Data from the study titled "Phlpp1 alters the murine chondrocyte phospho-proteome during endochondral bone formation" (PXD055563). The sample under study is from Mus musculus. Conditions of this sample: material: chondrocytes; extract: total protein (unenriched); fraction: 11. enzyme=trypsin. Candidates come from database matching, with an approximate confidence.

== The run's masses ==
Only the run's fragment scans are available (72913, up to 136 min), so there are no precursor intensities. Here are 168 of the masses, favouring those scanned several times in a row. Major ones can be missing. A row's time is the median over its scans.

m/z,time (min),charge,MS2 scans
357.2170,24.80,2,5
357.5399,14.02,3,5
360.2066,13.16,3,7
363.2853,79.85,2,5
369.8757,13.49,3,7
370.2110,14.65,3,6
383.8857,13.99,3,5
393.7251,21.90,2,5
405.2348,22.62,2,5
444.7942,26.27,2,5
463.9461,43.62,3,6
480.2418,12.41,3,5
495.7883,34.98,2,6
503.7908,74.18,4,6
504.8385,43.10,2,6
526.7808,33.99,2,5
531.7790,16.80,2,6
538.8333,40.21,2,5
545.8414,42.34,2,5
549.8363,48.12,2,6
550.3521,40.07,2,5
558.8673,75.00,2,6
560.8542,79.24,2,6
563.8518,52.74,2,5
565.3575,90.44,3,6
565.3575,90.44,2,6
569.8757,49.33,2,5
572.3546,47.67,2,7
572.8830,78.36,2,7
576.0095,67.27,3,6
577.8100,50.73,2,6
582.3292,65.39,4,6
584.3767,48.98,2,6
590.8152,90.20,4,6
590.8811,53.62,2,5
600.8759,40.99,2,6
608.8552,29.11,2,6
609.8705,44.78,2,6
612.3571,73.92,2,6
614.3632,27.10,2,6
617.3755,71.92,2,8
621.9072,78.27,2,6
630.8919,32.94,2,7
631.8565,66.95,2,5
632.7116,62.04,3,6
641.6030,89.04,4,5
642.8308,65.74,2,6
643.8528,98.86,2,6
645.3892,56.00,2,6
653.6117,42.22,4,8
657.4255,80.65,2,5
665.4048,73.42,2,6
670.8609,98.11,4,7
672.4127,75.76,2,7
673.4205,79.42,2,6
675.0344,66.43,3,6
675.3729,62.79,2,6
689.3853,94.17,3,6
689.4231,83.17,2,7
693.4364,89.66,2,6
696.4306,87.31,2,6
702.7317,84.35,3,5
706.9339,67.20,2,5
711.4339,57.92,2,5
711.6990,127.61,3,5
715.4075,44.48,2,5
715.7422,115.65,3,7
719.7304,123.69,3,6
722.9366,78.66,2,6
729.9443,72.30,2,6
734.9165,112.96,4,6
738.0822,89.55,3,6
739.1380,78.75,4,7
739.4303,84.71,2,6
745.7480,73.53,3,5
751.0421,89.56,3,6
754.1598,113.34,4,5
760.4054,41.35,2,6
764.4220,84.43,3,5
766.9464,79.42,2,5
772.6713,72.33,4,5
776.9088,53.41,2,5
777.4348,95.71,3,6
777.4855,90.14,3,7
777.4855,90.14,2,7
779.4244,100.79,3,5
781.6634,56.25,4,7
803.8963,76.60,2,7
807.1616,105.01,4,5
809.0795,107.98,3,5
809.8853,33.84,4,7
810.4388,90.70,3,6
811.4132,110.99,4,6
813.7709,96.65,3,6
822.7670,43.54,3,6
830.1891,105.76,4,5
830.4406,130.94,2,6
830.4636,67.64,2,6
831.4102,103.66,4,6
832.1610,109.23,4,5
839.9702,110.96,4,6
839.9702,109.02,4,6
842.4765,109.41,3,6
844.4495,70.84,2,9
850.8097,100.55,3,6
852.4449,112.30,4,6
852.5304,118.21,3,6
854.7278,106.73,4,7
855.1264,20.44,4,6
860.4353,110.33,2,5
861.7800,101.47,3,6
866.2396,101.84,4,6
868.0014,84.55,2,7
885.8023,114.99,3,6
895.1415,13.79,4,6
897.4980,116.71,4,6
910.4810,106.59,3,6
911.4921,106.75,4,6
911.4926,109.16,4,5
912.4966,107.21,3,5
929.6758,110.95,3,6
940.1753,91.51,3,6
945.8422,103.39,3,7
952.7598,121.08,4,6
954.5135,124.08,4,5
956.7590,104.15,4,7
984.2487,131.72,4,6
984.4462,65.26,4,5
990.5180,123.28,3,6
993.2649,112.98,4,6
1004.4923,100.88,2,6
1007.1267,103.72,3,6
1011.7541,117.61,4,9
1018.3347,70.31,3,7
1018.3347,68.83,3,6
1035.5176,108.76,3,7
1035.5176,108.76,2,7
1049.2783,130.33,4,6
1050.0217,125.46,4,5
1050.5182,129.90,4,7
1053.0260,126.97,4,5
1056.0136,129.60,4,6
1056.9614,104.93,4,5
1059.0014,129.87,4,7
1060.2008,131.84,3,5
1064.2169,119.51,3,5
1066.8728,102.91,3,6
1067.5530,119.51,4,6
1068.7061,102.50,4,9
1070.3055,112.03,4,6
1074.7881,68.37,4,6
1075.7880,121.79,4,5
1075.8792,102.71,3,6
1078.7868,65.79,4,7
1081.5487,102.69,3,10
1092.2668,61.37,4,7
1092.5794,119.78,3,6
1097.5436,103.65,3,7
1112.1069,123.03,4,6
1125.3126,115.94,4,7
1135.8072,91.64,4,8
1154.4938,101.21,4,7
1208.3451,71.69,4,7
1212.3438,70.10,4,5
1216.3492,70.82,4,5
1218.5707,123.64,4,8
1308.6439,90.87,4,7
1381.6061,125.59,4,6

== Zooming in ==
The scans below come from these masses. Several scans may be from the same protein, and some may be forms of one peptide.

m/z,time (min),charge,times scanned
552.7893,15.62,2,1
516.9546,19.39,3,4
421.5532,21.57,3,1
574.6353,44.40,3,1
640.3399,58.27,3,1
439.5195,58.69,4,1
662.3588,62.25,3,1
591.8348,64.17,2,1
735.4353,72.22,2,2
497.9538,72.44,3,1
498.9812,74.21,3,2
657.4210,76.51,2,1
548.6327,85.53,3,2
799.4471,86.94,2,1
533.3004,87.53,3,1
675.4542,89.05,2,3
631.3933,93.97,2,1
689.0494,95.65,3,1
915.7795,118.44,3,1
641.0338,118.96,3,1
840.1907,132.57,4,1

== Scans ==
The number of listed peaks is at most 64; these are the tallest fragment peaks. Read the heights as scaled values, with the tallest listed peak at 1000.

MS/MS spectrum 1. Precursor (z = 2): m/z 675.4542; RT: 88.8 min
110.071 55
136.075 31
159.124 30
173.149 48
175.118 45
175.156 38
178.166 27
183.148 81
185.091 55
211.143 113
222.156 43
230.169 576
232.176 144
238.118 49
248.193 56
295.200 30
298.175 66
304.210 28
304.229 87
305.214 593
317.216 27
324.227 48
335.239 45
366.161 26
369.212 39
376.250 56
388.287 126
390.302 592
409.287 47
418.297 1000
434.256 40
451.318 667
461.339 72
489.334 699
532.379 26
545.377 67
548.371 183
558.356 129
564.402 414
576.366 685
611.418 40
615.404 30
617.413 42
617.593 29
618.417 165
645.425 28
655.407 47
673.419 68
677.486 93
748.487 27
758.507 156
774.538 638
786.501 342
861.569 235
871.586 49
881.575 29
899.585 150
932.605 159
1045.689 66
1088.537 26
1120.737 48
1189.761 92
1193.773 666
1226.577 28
Suggested sequence: (+304.21)-LASPLLK(+304.21)
Estimated probability: 0.99
Matched peaks: 418.297: b_1; 489.334: b_2; 576.366: b_3; 451.318: y_1; 774.538: y_4; 305.214: whole tag; 390.302: a_1; 564.402: y_2; 786.501: b_5; 861.569: y_5; 548.371: a_3; 932.605: y_6; 758.507: a_5; 899.585: b_6; 558.356: b_3-H2O; 211.143: PL internal; 677.486: y_3; 183.148: PL-CO internal; 461.339: a_2; 673.419: b_4; 298.175: SPL internal; 185.091: SP internal; 871.586: a_6; 324.227: PLL internal; 655.407: b_4-H2O; 369.212: ASPL internal; 881.575: b_6-H2O; 645.425: a_4

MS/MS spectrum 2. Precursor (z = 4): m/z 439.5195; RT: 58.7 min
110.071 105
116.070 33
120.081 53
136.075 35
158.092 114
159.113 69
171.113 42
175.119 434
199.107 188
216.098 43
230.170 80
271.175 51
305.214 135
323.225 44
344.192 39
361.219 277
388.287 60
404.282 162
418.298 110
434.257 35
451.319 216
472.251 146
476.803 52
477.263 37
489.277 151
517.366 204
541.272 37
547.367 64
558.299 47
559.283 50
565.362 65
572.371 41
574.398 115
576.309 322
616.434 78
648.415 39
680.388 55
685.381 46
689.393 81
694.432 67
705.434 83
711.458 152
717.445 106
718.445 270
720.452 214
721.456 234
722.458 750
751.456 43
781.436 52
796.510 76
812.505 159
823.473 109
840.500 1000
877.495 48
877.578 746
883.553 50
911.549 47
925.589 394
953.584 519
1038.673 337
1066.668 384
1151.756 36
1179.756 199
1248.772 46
Suggested sequence: (+304.21)-LRHEILLSQSVR
Estimated probability: 0.99
Matched peaks: 840.500: b_4; 953.584: b_5; 175.119: y_1; 925.589: a_5; 1066.668: b_6; 1038.673: a_6; 576.309: y_5; 361.219: y_3; 1179.756: b_7; 812.505: a_4; 711.458: b_3; 489.277: y_4; 472.251: y_4-NH3; 305.214: whole tag; 574.398: b_2; 158.092: y_1-NH3; 418.298: b_1; 823.473: b_4-NH3; 110.071: Imm-H; 689.393: y_6; 694.432: b_3-NH3; 559.283: y_5-NH3; 558.299: y_5-H2O; 1248.772: b_8-H2O; 216.098: SQ internal; 344.192: y_3-NH3; 1151.756: a_7

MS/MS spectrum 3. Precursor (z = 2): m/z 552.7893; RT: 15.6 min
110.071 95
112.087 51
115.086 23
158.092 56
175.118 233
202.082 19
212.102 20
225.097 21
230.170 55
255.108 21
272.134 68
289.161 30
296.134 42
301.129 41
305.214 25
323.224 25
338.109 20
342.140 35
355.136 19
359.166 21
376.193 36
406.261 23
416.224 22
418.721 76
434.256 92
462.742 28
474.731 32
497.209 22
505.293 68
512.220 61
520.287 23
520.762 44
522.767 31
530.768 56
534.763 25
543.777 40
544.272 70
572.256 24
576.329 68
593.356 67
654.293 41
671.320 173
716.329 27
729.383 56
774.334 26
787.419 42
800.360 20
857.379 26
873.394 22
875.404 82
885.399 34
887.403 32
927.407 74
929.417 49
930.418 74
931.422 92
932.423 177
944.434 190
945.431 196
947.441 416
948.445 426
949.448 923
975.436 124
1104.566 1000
Suggested sequence: (+304.21)-EAAH(+15.99)SNR
Estimated probability: 0.90
Matched peaks: 1104.566: parent; 175.118: y_1; 671.320: y_6; 110.071: Imm-H; 434.256: b_1; 544.272: parent-NH3^2+; 576.329: b_3; 272.134: y_2-NH3; 505.293: b_2; 512.220: y_4-NH3; 158.092: y_1-NH3; 729.383: b_4; 112.087: Imm-R-NH3; 296.134: AAH(+15.99) internal; 654.293: y_6-NH3; 543.777: parent-H2O^2+; 376.193: y_3; 289.161: y_2; 305.214: whole tag; 406.261: a_1; 359.166: y_3-NH3; 355.136: H(+15.99)SN internal

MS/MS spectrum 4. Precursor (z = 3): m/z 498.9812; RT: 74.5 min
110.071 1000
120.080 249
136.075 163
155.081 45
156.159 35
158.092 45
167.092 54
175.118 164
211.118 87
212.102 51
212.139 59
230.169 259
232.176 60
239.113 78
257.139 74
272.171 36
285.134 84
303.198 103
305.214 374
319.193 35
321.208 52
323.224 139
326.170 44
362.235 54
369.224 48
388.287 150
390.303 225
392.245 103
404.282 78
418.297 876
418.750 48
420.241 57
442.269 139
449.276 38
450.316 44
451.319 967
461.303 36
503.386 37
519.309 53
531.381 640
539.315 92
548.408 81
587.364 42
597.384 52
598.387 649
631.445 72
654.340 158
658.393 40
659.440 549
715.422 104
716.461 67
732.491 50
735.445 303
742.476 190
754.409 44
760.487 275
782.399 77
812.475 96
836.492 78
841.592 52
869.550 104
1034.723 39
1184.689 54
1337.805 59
Suggested sequence: (+304.21)-LLQTHFK(+304.21)
Estimated probability: 0.99
Matched peaks: 110.071: Imm-H; 451.319: y_1; 418.297: b_1; 598.387: y_2; 531.381: b_2; 659.440: b_3; 305.214: whole tag; 735.445: y_3; 760.487: b_4; 120.080: Imm-F; 390.303: a_1; 742.476: b_4-H2O; 211.118: TH-CO internal; 285.134: HF internal; 836.492: y_4; 239.113: TH internal; 257.139: HF-CO internal; 631.445: a_3; 732.491: a_4; 418.750: y_4^2+; 449.276: b_5^2+; 503.386: a_2

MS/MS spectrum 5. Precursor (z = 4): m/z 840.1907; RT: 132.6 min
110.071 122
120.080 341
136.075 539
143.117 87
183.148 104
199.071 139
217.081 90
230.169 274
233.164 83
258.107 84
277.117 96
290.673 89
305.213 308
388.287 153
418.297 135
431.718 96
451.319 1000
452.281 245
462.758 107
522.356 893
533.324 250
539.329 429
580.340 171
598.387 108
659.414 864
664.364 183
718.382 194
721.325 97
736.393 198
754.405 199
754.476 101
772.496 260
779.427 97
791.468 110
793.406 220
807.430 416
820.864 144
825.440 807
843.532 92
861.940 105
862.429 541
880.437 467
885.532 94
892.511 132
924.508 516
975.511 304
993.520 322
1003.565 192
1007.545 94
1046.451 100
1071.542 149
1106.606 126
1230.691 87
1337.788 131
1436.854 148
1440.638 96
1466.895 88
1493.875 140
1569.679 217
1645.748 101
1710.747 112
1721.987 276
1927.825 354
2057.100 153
Suggested sequence: (+304.21)-IDMESLLMC(+57.02)TVDDLK(+304.21)EM(+15.99)GIPLGPR
Estimated probability: 0.65
Runners-up: (+304.21)-IDMESLLM(+15.99)C(+57.02)TVDDLK(+304.21)EMGIPLGPR 0.20
The peaks do not settle the modification site.
Matched peaks under the best match: 862.429: b_5-H2O; 880.437: b_5; 539.329: y_5; 993.520: b_6; 305.213: whole tag; 975.511: b_6-H2O; 533.324: b_2; 793.406: b_4; 664.364: b_3; 2057.100: y_16-CH4SO; 418.297: b_1; 1106.606: b_7; 1466.895: y_11-CH4SO

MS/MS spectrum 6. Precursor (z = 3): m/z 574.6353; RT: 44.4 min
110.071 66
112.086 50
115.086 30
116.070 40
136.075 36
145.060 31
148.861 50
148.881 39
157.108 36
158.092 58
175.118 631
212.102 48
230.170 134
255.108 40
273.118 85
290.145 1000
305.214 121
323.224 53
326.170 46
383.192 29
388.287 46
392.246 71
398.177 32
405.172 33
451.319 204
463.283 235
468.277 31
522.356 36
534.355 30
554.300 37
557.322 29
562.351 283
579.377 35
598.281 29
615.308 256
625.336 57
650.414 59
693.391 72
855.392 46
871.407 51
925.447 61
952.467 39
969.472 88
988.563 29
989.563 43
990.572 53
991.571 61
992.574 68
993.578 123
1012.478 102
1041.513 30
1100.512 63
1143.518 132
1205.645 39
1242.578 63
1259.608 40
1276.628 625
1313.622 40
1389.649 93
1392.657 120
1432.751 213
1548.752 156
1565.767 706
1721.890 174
Suggested sequence: (+304.21)-SAVMSGNRPLDDR
Estimated probability: 0.99
Matched peaks: 290.145: y_2; 175.118: y_1; 562.351: b_3; 615.308: y_5; 463.283: b_2; 1432.751: b_11; 1721.890: parent; 1143.518: y_10-NH3; 305.214: whole tag; 1012.478: y_9-NH3; 273.118: y_2-NH3; 693.391: b_4; 392.246: b_1; 1242.578: y_11-NH3; 925.447: y_8-NH3; 158.092: y_1-NH3; 112.086: Imm-R-NH3; 326.170: PLD internal; 1259.608: y_11; 1313.622: y_12-NH3; 554.300: b_8^2+; 157.108: y_1-H2O; 405.172: y_3; 145.060: SG internal; 534.355: a_3; 598.281: y_5-NH3

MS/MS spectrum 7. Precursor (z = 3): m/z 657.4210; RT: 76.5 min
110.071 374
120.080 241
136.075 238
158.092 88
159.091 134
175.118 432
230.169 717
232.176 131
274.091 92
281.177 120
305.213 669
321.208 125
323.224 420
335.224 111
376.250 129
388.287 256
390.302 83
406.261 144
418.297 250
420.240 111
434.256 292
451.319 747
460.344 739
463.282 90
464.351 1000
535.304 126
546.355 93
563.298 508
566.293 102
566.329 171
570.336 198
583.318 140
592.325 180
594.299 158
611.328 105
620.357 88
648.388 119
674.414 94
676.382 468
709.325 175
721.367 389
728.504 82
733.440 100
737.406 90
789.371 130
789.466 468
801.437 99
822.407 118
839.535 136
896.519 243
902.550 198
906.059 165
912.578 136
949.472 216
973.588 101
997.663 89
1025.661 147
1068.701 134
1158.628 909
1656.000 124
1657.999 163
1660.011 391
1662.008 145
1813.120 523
Suggested sequence: (+304.21)-EEILLANK(+304.21)K(+304.21)
Estimated probability: 0.99
Matched peaks: 451.319: y_1; 305.213: whole tag; 563.298: b_2; 676.382: b_3; 789.466: b_4; 434.256: b_1; 902.550: b_5; 406.261: a_1; 1068.701: y_4; 535.304: a_2; 648.388: a_3; 973.588: b_6; 997.663: y_3
Another precursor seems to contribute: (+304.21)-DLSLPPVDR, 2+, precursor 658.38. Ions: 175.118: y_1; 583.318: y_5; 620.357: b_3; 733.440: b_4; 896.519: y_8

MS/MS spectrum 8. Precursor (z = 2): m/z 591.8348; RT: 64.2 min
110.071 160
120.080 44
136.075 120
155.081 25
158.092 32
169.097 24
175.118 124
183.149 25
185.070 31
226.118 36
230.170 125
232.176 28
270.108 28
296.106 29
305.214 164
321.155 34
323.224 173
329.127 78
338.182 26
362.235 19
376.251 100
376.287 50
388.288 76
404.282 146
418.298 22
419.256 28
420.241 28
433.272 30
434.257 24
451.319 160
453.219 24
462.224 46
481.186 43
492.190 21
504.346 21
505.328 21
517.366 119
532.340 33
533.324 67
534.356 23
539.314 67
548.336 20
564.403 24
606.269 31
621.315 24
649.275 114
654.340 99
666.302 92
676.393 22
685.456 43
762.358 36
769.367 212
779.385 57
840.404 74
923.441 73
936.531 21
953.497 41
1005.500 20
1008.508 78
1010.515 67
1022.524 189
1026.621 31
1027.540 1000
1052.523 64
Suggested sequence: (+304.21)-VLPAC(+57.02)YR
Estimated probability: 0.98
Matched peaks: 305.214: whole tag; 404.282: b_1; 175.118: y_1; 136.075: Imm-Y; 517.366: b_2; 649.275: y_5-NH3; 666.302: y_5; 329.127: PAC(+57.02) internal; 779.385: y_6; 376.287: a_1; 481.186: y_3-NH3; 685.456: b_4; 762.358: y_6-NH3; 321.155: y_2-NH3; 158.092: y_1-NH3; 338.182: y_2; 492.190: PAC(+57.02)Y internal

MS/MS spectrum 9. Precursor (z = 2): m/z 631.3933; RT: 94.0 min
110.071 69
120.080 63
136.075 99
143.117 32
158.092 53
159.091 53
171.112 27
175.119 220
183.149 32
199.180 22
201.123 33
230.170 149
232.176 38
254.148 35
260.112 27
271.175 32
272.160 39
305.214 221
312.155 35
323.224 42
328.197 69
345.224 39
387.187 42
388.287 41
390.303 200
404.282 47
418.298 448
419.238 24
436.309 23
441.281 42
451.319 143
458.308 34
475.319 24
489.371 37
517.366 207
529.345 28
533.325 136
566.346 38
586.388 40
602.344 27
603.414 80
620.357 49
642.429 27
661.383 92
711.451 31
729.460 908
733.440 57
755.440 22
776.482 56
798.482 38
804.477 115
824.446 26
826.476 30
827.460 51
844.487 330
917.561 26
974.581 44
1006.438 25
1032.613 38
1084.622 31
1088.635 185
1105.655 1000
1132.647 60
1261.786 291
Suggested sequence: (+304.21)-LN(+0.98)SLAIGLR
Estimated probability: 0.99
Matched peaks: 729.460: y_7; 418.298: b_1; 844.487: y_8; 1261.786: parent; 305.214: whole tag; 175.119: y_1; 390.303: a_1; 533.325: b_2; 804.477: b_5; 328.197: y_3-NH3; 733.440: b_4; 776.482: a_5; 158.092: y_1-NH3; 827.460: y_8-NH3; 620.357: b_3; 974.581: b_7; 387.187: N(+0.98)SLA internal; 441.281: y_4-NH3; 272.160: SLA internal; 345.224: y_3; 254.148: SLA-H2O internal; 458.308: y_4; 201.123: SL internal; 143.117: IG-CO internal; 271.175: y_2-NH3; 711.451: y_7-H2O; 826.476: y_8-H2O; 529.345: y_5; 642.429: y_6; 171.112: IG internal; 602.344: b_3-H2O; 917.561: b_6

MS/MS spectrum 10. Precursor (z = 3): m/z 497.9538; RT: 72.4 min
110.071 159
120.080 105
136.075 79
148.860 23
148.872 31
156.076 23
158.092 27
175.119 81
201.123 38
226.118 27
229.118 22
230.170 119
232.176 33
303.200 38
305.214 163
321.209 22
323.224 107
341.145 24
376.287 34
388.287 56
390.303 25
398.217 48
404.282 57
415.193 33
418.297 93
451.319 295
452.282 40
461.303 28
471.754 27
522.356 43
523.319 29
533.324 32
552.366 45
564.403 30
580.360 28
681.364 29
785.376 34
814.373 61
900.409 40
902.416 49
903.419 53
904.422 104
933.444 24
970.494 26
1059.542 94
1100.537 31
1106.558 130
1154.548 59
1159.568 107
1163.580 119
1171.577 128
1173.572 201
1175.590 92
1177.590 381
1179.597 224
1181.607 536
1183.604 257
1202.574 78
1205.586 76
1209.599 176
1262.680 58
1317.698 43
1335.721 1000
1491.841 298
Suggested sequence: (+304.21)-VGLGGMEAK(+304.21) with a sodium ion in place of a proton (+21.982 Da) (unlocalised)
Estimated probability: 0.40
Runners-up: (+304.21)-FAGQDFAK(+304.21) 0.05
More than one peptide fits the precursor and some of the fragments.
Matched peaks under the best match: 1491.841: parent; 451.319: y_1; 305.214: whole tag; 404.282: b_1; 522.356: y_2; 376.287: a_1; 461.303: b_2; 970.494: b_7

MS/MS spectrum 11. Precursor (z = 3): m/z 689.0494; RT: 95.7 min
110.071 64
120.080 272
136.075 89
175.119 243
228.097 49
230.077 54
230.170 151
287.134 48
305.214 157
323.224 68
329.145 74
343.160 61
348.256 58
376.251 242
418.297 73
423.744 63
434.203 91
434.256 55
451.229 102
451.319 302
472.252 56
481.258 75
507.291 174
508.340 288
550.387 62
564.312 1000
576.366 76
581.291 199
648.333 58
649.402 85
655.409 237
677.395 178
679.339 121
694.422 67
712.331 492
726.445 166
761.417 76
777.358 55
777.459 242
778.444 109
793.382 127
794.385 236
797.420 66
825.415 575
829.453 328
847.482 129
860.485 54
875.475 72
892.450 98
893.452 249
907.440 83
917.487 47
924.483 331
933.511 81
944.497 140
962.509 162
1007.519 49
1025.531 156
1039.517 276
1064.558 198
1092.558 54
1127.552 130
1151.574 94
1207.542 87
Suggested sequence: (+304.21)-EM(+15.99)MLVTSGAVAFGK(+304.21)
Estimated probability: 0.98
Matched peaks: 825.415: b_4; 712.331: b_3; 924.483: b_5; 451.319: y_1; 508.340: y_2; 120.080: Imm-F; 655.409: y_3; 581.291: b_2; 726.445: y_4; 305.214: whole tag; 1025.531: b_6; 1151.574: b_8-H2O; 761.417: b_4-CH4SO; 797.420: a_4; 648.333: b_3-CH4SO; 434.256: b_1; 860.485: b_5-CH4SO; 1007.519: b_6-H2O

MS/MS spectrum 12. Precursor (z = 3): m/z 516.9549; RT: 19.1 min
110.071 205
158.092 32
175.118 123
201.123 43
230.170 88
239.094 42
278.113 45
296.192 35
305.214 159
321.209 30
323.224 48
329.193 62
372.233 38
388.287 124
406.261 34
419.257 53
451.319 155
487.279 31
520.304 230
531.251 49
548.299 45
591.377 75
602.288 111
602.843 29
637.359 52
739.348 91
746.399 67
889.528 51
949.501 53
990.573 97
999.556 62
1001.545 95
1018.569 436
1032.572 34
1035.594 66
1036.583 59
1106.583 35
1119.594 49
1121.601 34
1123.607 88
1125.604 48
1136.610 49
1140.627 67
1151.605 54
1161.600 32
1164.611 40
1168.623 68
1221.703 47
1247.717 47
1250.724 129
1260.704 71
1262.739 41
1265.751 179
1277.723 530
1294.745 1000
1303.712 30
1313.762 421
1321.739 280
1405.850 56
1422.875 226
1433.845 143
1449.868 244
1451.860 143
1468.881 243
Suggested sequence: unidentified

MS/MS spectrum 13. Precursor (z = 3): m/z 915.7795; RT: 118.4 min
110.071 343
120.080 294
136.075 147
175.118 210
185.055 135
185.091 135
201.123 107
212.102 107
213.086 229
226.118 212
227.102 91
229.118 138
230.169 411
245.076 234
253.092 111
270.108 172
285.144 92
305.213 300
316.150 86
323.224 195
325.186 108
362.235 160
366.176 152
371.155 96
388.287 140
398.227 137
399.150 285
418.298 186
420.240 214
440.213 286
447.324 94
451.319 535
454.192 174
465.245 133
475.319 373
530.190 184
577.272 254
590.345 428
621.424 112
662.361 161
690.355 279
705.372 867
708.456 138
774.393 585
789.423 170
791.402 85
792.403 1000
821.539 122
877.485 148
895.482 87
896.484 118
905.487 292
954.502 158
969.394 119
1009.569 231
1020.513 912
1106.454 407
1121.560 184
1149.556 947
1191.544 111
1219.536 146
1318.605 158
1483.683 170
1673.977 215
Suggested sequence: (+304.21)-GIDDSLDEIPDGEMPQVDHLVF
Estimated probability: 0.90
Matched peaks: 792.403: b_5; 1149.556: b_8; 1020.513: b_7; 705.372: b_4; 774.393: b_5-H2O; 590.345: b_3; 475.319: b_2; 110.071: Imm-H; 305.213: whole tag; 120.080: Imm-F; 905.487: b_6; 440.213: PQVD internal; 399.150: PDGE internal; 690.355: PQVDHL internal; 577.272: PQVDH internal; 245.076: DE internal; 213.086: PD internal; 226.118: PQ internal; 1121.560: a_8; 530.190: PDGEM internal; 270.108: PDG internal; 1483.683: y_13; 362.235: b_1; 954.502: y_8; 366.176: DHL internal; 229.118: ID internal; 185.091: PD-CO internal; 465.245: VDHL internal; 253.092: DH internal; 325.186: PQV internal; 201.123: SL internal; 447.324: a_2; 316.150: DSL internal

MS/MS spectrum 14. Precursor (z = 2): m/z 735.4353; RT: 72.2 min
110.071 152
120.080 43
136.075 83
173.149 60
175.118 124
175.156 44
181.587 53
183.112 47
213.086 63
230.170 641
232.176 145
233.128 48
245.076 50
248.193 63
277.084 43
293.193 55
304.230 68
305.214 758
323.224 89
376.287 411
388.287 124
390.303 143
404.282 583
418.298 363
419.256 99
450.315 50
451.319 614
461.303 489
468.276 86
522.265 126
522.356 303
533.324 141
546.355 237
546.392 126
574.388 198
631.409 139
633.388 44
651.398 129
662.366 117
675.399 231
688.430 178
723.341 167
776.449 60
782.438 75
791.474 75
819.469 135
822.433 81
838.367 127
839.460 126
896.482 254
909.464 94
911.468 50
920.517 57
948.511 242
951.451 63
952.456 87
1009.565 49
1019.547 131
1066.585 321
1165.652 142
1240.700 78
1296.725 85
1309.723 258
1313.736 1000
Suggested sequence: (+304.21)-VGLGGMEAK(+304.21)
Estimated probability: 0.99
Matched peaks: 305.214: whole tag; 451.319: y_1; 404.282: b_1; 461.303: b_2; 376.287: a_1; 1066.585: y_8; 522.356: y_2; 896.482: y_6; 948.511: b_7; 574.388: b_3; 688.430: b_5; 631.409: b_4; 819.469: b_6; 1019.547: b_8; 651.398: y_3; 546.392: a_3; 839.460: y_5; 822.433: y_5-NH3; 791.474: a_6; 782.438: y_4; 920.517: a_7; 1009.565: y_7; 633.388: y_3-H2O
Another precursor seems to contribute: (+304.21)-IQEM(+15.99)SDEVLDSNPYSR, 3+, precursor 735.02. Ions: 175.118: y_1; 522.265: y_4; 546.355: b_2; 675.399: b_3; 723.341: y_6; 838.367: y_7; 909.464: b_5; 951.451: y_8

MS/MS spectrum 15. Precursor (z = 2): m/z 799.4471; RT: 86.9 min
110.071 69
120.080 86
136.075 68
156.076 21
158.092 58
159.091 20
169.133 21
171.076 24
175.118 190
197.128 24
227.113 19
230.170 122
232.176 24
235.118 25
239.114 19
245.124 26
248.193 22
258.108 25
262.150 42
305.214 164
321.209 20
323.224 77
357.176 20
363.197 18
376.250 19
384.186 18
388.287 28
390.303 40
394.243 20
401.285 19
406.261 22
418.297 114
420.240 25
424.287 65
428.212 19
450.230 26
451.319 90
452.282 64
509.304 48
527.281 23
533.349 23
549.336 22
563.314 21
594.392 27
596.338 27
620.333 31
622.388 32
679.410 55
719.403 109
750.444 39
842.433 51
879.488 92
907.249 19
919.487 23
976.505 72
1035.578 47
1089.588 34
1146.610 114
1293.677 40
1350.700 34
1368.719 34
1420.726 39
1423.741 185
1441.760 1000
Suggested sequence: (+304.21)-FGLGAEVGISTSR
Estimated probability: 0.99
Matched peaks: 175.118: y_1; 305.214: whole tag; 1146.610: y_12; 719.403: y_7; 879.488: b_6; 120.080: Imm-F; 976.505: y_10; 424.287: a_1; 452.282: b_1; 158.092: y_1-NH3; 679.410: b_4; 509.304: b_2; 1035.578: b_8; 262.150: y_2; 750.444: b_5; 1089.588: y_11; 622.388: b_3; 620.333: y_6; 594.392: a_3; 245.124: y_2-NH3; 450.230: y_4; 258.108: GAE internal; 919.487: y_9; 563.314: y_5; 357.176: GAEV internal; 363.197: y_3

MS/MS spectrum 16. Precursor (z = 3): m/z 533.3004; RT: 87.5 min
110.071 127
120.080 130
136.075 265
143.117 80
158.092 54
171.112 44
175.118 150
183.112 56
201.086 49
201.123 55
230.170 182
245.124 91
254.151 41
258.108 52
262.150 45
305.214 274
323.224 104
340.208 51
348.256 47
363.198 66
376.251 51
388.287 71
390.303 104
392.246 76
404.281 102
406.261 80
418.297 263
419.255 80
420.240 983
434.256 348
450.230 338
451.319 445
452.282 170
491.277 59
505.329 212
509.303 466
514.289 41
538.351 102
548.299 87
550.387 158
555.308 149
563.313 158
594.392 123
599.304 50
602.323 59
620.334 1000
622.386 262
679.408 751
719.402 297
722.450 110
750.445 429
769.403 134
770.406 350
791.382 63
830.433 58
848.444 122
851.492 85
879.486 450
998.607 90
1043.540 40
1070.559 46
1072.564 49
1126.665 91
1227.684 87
The same neutral mass as scan 15, in a different charge state. The peaks in common include that scan's b_6, y_1, y_2, y_3, y_4, y_5, y_6 and y_7.
Suggested sequence: (+304.21)-FGLGAEVGISTSR
Estimated probability: 0.99
Matched peaks: 620.334: y_6; 679.408: b_4; 509.303: b_2; 879.486: b_6; 750.445: b_5; 450.230: y_4; 719.402: y_7; 305.214: whole tag; 622.386: b_3; 452.282: b_1; 563.313: y_5; 175.118: y_1; 120.080: Imm-F; 594.392: a_3; 848.444: y_8; 722.450: a_5; 245.124: y_2-NH3; 851.492: a_6; 143.117: GL-CO internal; 363.198: y_3; 602.323: y_6-H2O; 830.433: y_8-H2O; 183.112: IS-H2O internal; 201.123: IS internal; 158.092: y_1-NH3; 258.108: GAE internal; 1072.564: y_11-NH3; 201.086: AE internal; 262.150: y_2; 171.112: GL internal

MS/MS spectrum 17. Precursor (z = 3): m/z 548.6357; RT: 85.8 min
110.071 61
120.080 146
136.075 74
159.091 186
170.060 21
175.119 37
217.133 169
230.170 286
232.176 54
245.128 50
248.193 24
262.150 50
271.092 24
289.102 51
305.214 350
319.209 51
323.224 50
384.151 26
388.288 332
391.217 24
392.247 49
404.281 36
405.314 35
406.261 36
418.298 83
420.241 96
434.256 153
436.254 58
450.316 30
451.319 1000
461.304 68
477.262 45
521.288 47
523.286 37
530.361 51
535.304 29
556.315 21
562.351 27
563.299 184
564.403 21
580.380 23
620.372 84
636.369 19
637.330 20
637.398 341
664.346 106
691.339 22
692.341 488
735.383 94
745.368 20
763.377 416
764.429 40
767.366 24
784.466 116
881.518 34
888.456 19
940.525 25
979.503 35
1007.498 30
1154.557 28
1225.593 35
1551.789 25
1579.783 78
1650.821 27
Suggested sequence: (+304.21)-EEEAPFWK(+304.21)
Estimated probability: 0.99
Matched peaks: 451.319: y_1; 692.341: b_3; 763.377: b_4; 305.214: whole tag; 637.398: y_2; 159.091: Imm-W; 563.299: b_2; 217.133: PF-CO internal; 434.256: b_1; 120.080: Imm-F; 784.466: y_3; 664.346: a_3; 735.383: a_4; 620.372: y_2-NH3; 245.128: PF internal; 406.261: a_1; 979.503: a_6; 881.518: y_4; 1007.498: b_6; 535.304: a_2; 745.368: b_4-H2O

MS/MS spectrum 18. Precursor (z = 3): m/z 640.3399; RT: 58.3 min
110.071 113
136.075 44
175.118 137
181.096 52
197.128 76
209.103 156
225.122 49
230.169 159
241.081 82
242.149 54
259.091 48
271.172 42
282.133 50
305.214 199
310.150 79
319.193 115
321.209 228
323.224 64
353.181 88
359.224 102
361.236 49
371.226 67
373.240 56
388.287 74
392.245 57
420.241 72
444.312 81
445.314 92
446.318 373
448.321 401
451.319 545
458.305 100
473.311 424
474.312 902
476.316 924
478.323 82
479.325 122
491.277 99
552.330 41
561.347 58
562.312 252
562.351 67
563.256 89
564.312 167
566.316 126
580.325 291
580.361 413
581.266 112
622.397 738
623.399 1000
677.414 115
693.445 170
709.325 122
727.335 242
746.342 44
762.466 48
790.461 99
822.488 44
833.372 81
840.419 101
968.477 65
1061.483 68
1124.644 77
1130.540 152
Suggested sequence: AHTSTTQLQEELEK(+304.21)
Estimated probability: 0.99
Matched peaks: 451.319: y_1; 580.361: y_2; 727.335: b_7; 305.214: whole tag; 693.445: y_3; 209.103: b_2; 709.325: b_7-H2O; 110.071: Imm-H; 581.266: b_6-H2O; 840.419: b_8; 310.150: b_3; 562.351: y_2-H2O; 968.477: b_9; 822.488: y_4

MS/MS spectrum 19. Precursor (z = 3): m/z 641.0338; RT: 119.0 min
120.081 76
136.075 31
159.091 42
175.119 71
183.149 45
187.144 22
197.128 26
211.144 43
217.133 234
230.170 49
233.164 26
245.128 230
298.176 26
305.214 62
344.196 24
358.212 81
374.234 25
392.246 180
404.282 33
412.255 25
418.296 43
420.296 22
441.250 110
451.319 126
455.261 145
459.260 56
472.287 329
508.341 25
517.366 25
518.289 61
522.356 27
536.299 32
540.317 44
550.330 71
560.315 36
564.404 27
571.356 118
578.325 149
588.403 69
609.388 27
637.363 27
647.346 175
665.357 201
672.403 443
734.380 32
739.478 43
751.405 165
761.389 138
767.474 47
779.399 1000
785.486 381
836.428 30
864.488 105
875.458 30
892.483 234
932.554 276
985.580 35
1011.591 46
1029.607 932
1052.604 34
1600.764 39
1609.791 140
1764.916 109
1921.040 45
Suggested sequence: (+304.21)-SWSNIPFITVPLSR
Estimated probability: 0.99
Matched peaks: 779.399: b_4; 1029.607: y_9; 672.403: y_6; 785.486: y_7; 472.287: y_4; 932.554: y_8; 892.483: b_5; 217.133: PF-CO internal; 245.128: PF internal; 665.357: b_3; 392.246: b_1; 647.346: b_3-H2O; 751.405: a_4; 578.325: b_2; 455.261: y_4-NH3; 761.389: b_4-H2O; 571.356: y_5; 864.488: a_5; 358.212: y_3-NH3; 120.081: Imm-F; 175.119: y_1; 550.330: a_2; 305.214: whole tag; 459.260: PFIT internal; 767.474: y_7-H2O; 1011.591: y_9-H2O; 183.149: IP-CO internal; 211.144: IP internal; 159.091: Imm-W; 560.315: b_2-H2O; 875.458: b_5-NH3; 637.363: a_3; 298.176: TVP internal; 197.128: VP internal

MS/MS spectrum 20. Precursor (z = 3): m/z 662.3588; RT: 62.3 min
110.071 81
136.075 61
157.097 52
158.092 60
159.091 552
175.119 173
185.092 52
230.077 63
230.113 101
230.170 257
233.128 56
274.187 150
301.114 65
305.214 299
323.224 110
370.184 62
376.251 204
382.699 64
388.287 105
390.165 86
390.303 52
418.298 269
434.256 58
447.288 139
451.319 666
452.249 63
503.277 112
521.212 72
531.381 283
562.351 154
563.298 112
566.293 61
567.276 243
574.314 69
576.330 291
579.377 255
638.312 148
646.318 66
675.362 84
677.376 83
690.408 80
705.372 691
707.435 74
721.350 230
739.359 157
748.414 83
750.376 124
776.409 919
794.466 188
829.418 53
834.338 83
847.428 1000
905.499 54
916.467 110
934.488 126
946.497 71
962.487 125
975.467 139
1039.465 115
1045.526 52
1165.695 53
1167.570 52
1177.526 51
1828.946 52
Suggested sequence: (+304.21)-AAEEAWTQSQQK(+304.21)
Estimated probability: 0.99
Matched peaks: 776.409: b_5; 705.372: b_4; 451.319: y_1; 159.091: Imm-W; 305.214: whole tag; 576.330: b_3; 579.377: y_2; 376.251: b_1; 794.466: y_4; 562.351: y_2-NH3; 447.288: b_2; 934.488: a_6; 962.487: b_6; 230.113: TQ internal; 677.376: a_4; 748.414: a_5; 690.408: y_3-NH3; 707.435: y_3; 905.499: y_5-NH3; 1045.526: b_7-H2O

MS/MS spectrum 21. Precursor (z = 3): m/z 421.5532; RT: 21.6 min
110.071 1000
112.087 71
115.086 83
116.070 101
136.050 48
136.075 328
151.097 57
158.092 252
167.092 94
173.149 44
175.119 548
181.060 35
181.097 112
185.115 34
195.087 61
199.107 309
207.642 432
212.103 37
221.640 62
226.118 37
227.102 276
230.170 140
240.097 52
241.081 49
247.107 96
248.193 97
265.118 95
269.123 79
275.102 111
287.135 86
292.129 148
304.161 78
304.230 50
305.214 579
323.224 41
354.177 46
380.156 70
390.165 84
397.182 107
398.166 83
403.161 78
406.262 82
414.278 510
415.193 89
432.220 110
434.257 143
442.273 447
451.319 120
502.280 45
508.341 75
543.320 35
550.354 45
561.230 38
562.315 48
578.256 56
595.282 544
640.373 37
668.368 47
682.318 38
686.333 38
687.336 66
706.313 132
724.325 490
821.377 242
Suggested sequence: (+304.21)-HPEYQER
Estimated probability: 0.99
Matched peaks: 110.071: Imm-H; 305.214: whole tag; 175.119: y_1; 595.282: y_4; 414.278: a_1; 724.325: y_5; 442.273: b_1; 136.075: Imm-Y; 199.107: PE-CO internal; 227.102: PE internal; 158.092: y_1-NH3; 821.377: y_6; 292.129: YQ internal; 706.313: y_5-H2O; 432.220: y_3; 415.193: y_3-NH3; 287.135: y_2-NH3; 390.165: PEY internal; 304.161: y_2; 112.087: Imm-R-NH3; 221.640: b_1^2+; 578.256: y_4-NH3; 668.368: b_3; 640.373: a_3

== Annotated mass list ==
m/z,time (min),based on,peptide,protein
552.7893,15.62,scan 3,(+304.21)-EAAH(+15.99)SNR,Aldh18a1
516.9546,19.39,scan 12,not assigned,-
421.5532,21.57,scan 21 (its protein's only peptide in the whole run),(+304.21)-HPEYQER,Cyp4f3 (or a close relative) (rests on one peptide)
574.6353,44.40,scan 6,(+304.21)-SAVMSGNRPLDDR,Uncharacterized protein C1orf198 homolog (Q8C3W1)
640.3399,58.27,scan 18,AHTSTTQLQEELEK(+304.21),Sec23ip
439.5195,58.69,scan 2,(+304.21)-LRHEILLSQSVR,Aldh18a1
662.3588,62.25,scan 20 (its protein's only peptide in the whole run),(+304.21)-AAEEAWTQSQQK(+304.21),Dnajc1 (rests on one peptide)
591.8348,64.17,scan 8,(+304.21)-VLPAC(+57.02)YR,Uncharacterized protein C1orf198 homolog (Q8C3W1)
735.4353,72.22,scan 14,(+304.21)-VGLGGMEAK(+304.21),Aldh18a1
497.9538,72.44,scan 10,(+304.21)-VGLGGMEAK(+304.21) with a sodium ion in place of a proton (+21.982 Da); the site is not settled (only a guess),"Aldh18a1, if the peptide is right"
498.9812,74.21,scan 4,(+304.21)-LLQTHFK(+304.21),Sec23ip (or a close relative)
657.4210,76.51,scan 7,(+304.21)-EEILLANK(+304.21)K(+304.21),Aldh18a1
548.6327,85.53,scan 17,(+304.21)-EEEAPFWK(+304.21),Uncharacterized protein C1orf198 homolog (Q8C3W1)
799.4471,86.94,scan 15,(+304.21)-FGLGAEVGISTSR,Aldh18a1
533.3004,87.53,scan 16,(+304.21)-FGLGAEVGISTSR,Aldh18a1
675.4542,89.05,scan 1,(+304.21)-LASPLLK(+304.21),Aldh18a1
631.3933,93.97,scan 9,(+304.21)-LN(+0.98)SLAIGLR,Aldh18a1
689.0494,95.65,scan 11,(+304.21)-EM(+15.99)MLVTSGAVAFGK(+304.21),Aldh18a1
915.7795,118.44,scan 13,(+304.21)-GIDDSLDEIPDGEMPQVDHLVF,Sec23ip
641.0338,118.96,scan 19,(+304.21)-SWSNIPFITVPLSR,Aldh18a1
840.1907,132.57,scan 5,(+304.21)-IDMESLLMC(+57.02)TVDDLK(+304.21)EM(+15.99)GIPLGPR (site uncertain),Sec23ip

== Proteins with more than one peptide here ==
- Scans 1, 2, 3, 7, 9, 11, 14, 15, 16 and 19: 9 peptides of Delta-1-pyrroline-5-carboxylate synthase (Aldh18a1, Q9Z110). These scans cover residues 42-55, 111-124, 127-138, 303-311, 401-409, 418-424, 433-441, 508-514 and 733-745 of its 795 residues. Scan 10 may belong here too.
- Scans 4, 5, 13 and 18: 4 peptides of SEC23-interacting protein (Sec23ip, Q6NZC7). These scans cover residues 423-444, 474-480, 666-689 and 889-902 of its 998 residues. 1 of the peptides could also come from a close relative.
- Scans 6, 8 and 17: 3 peptides of Uncharacterized protein C1orf198 homolog (Q8C3W1). These scans cover residues 13-25, 186-193 and 224-230 of its 322 residues.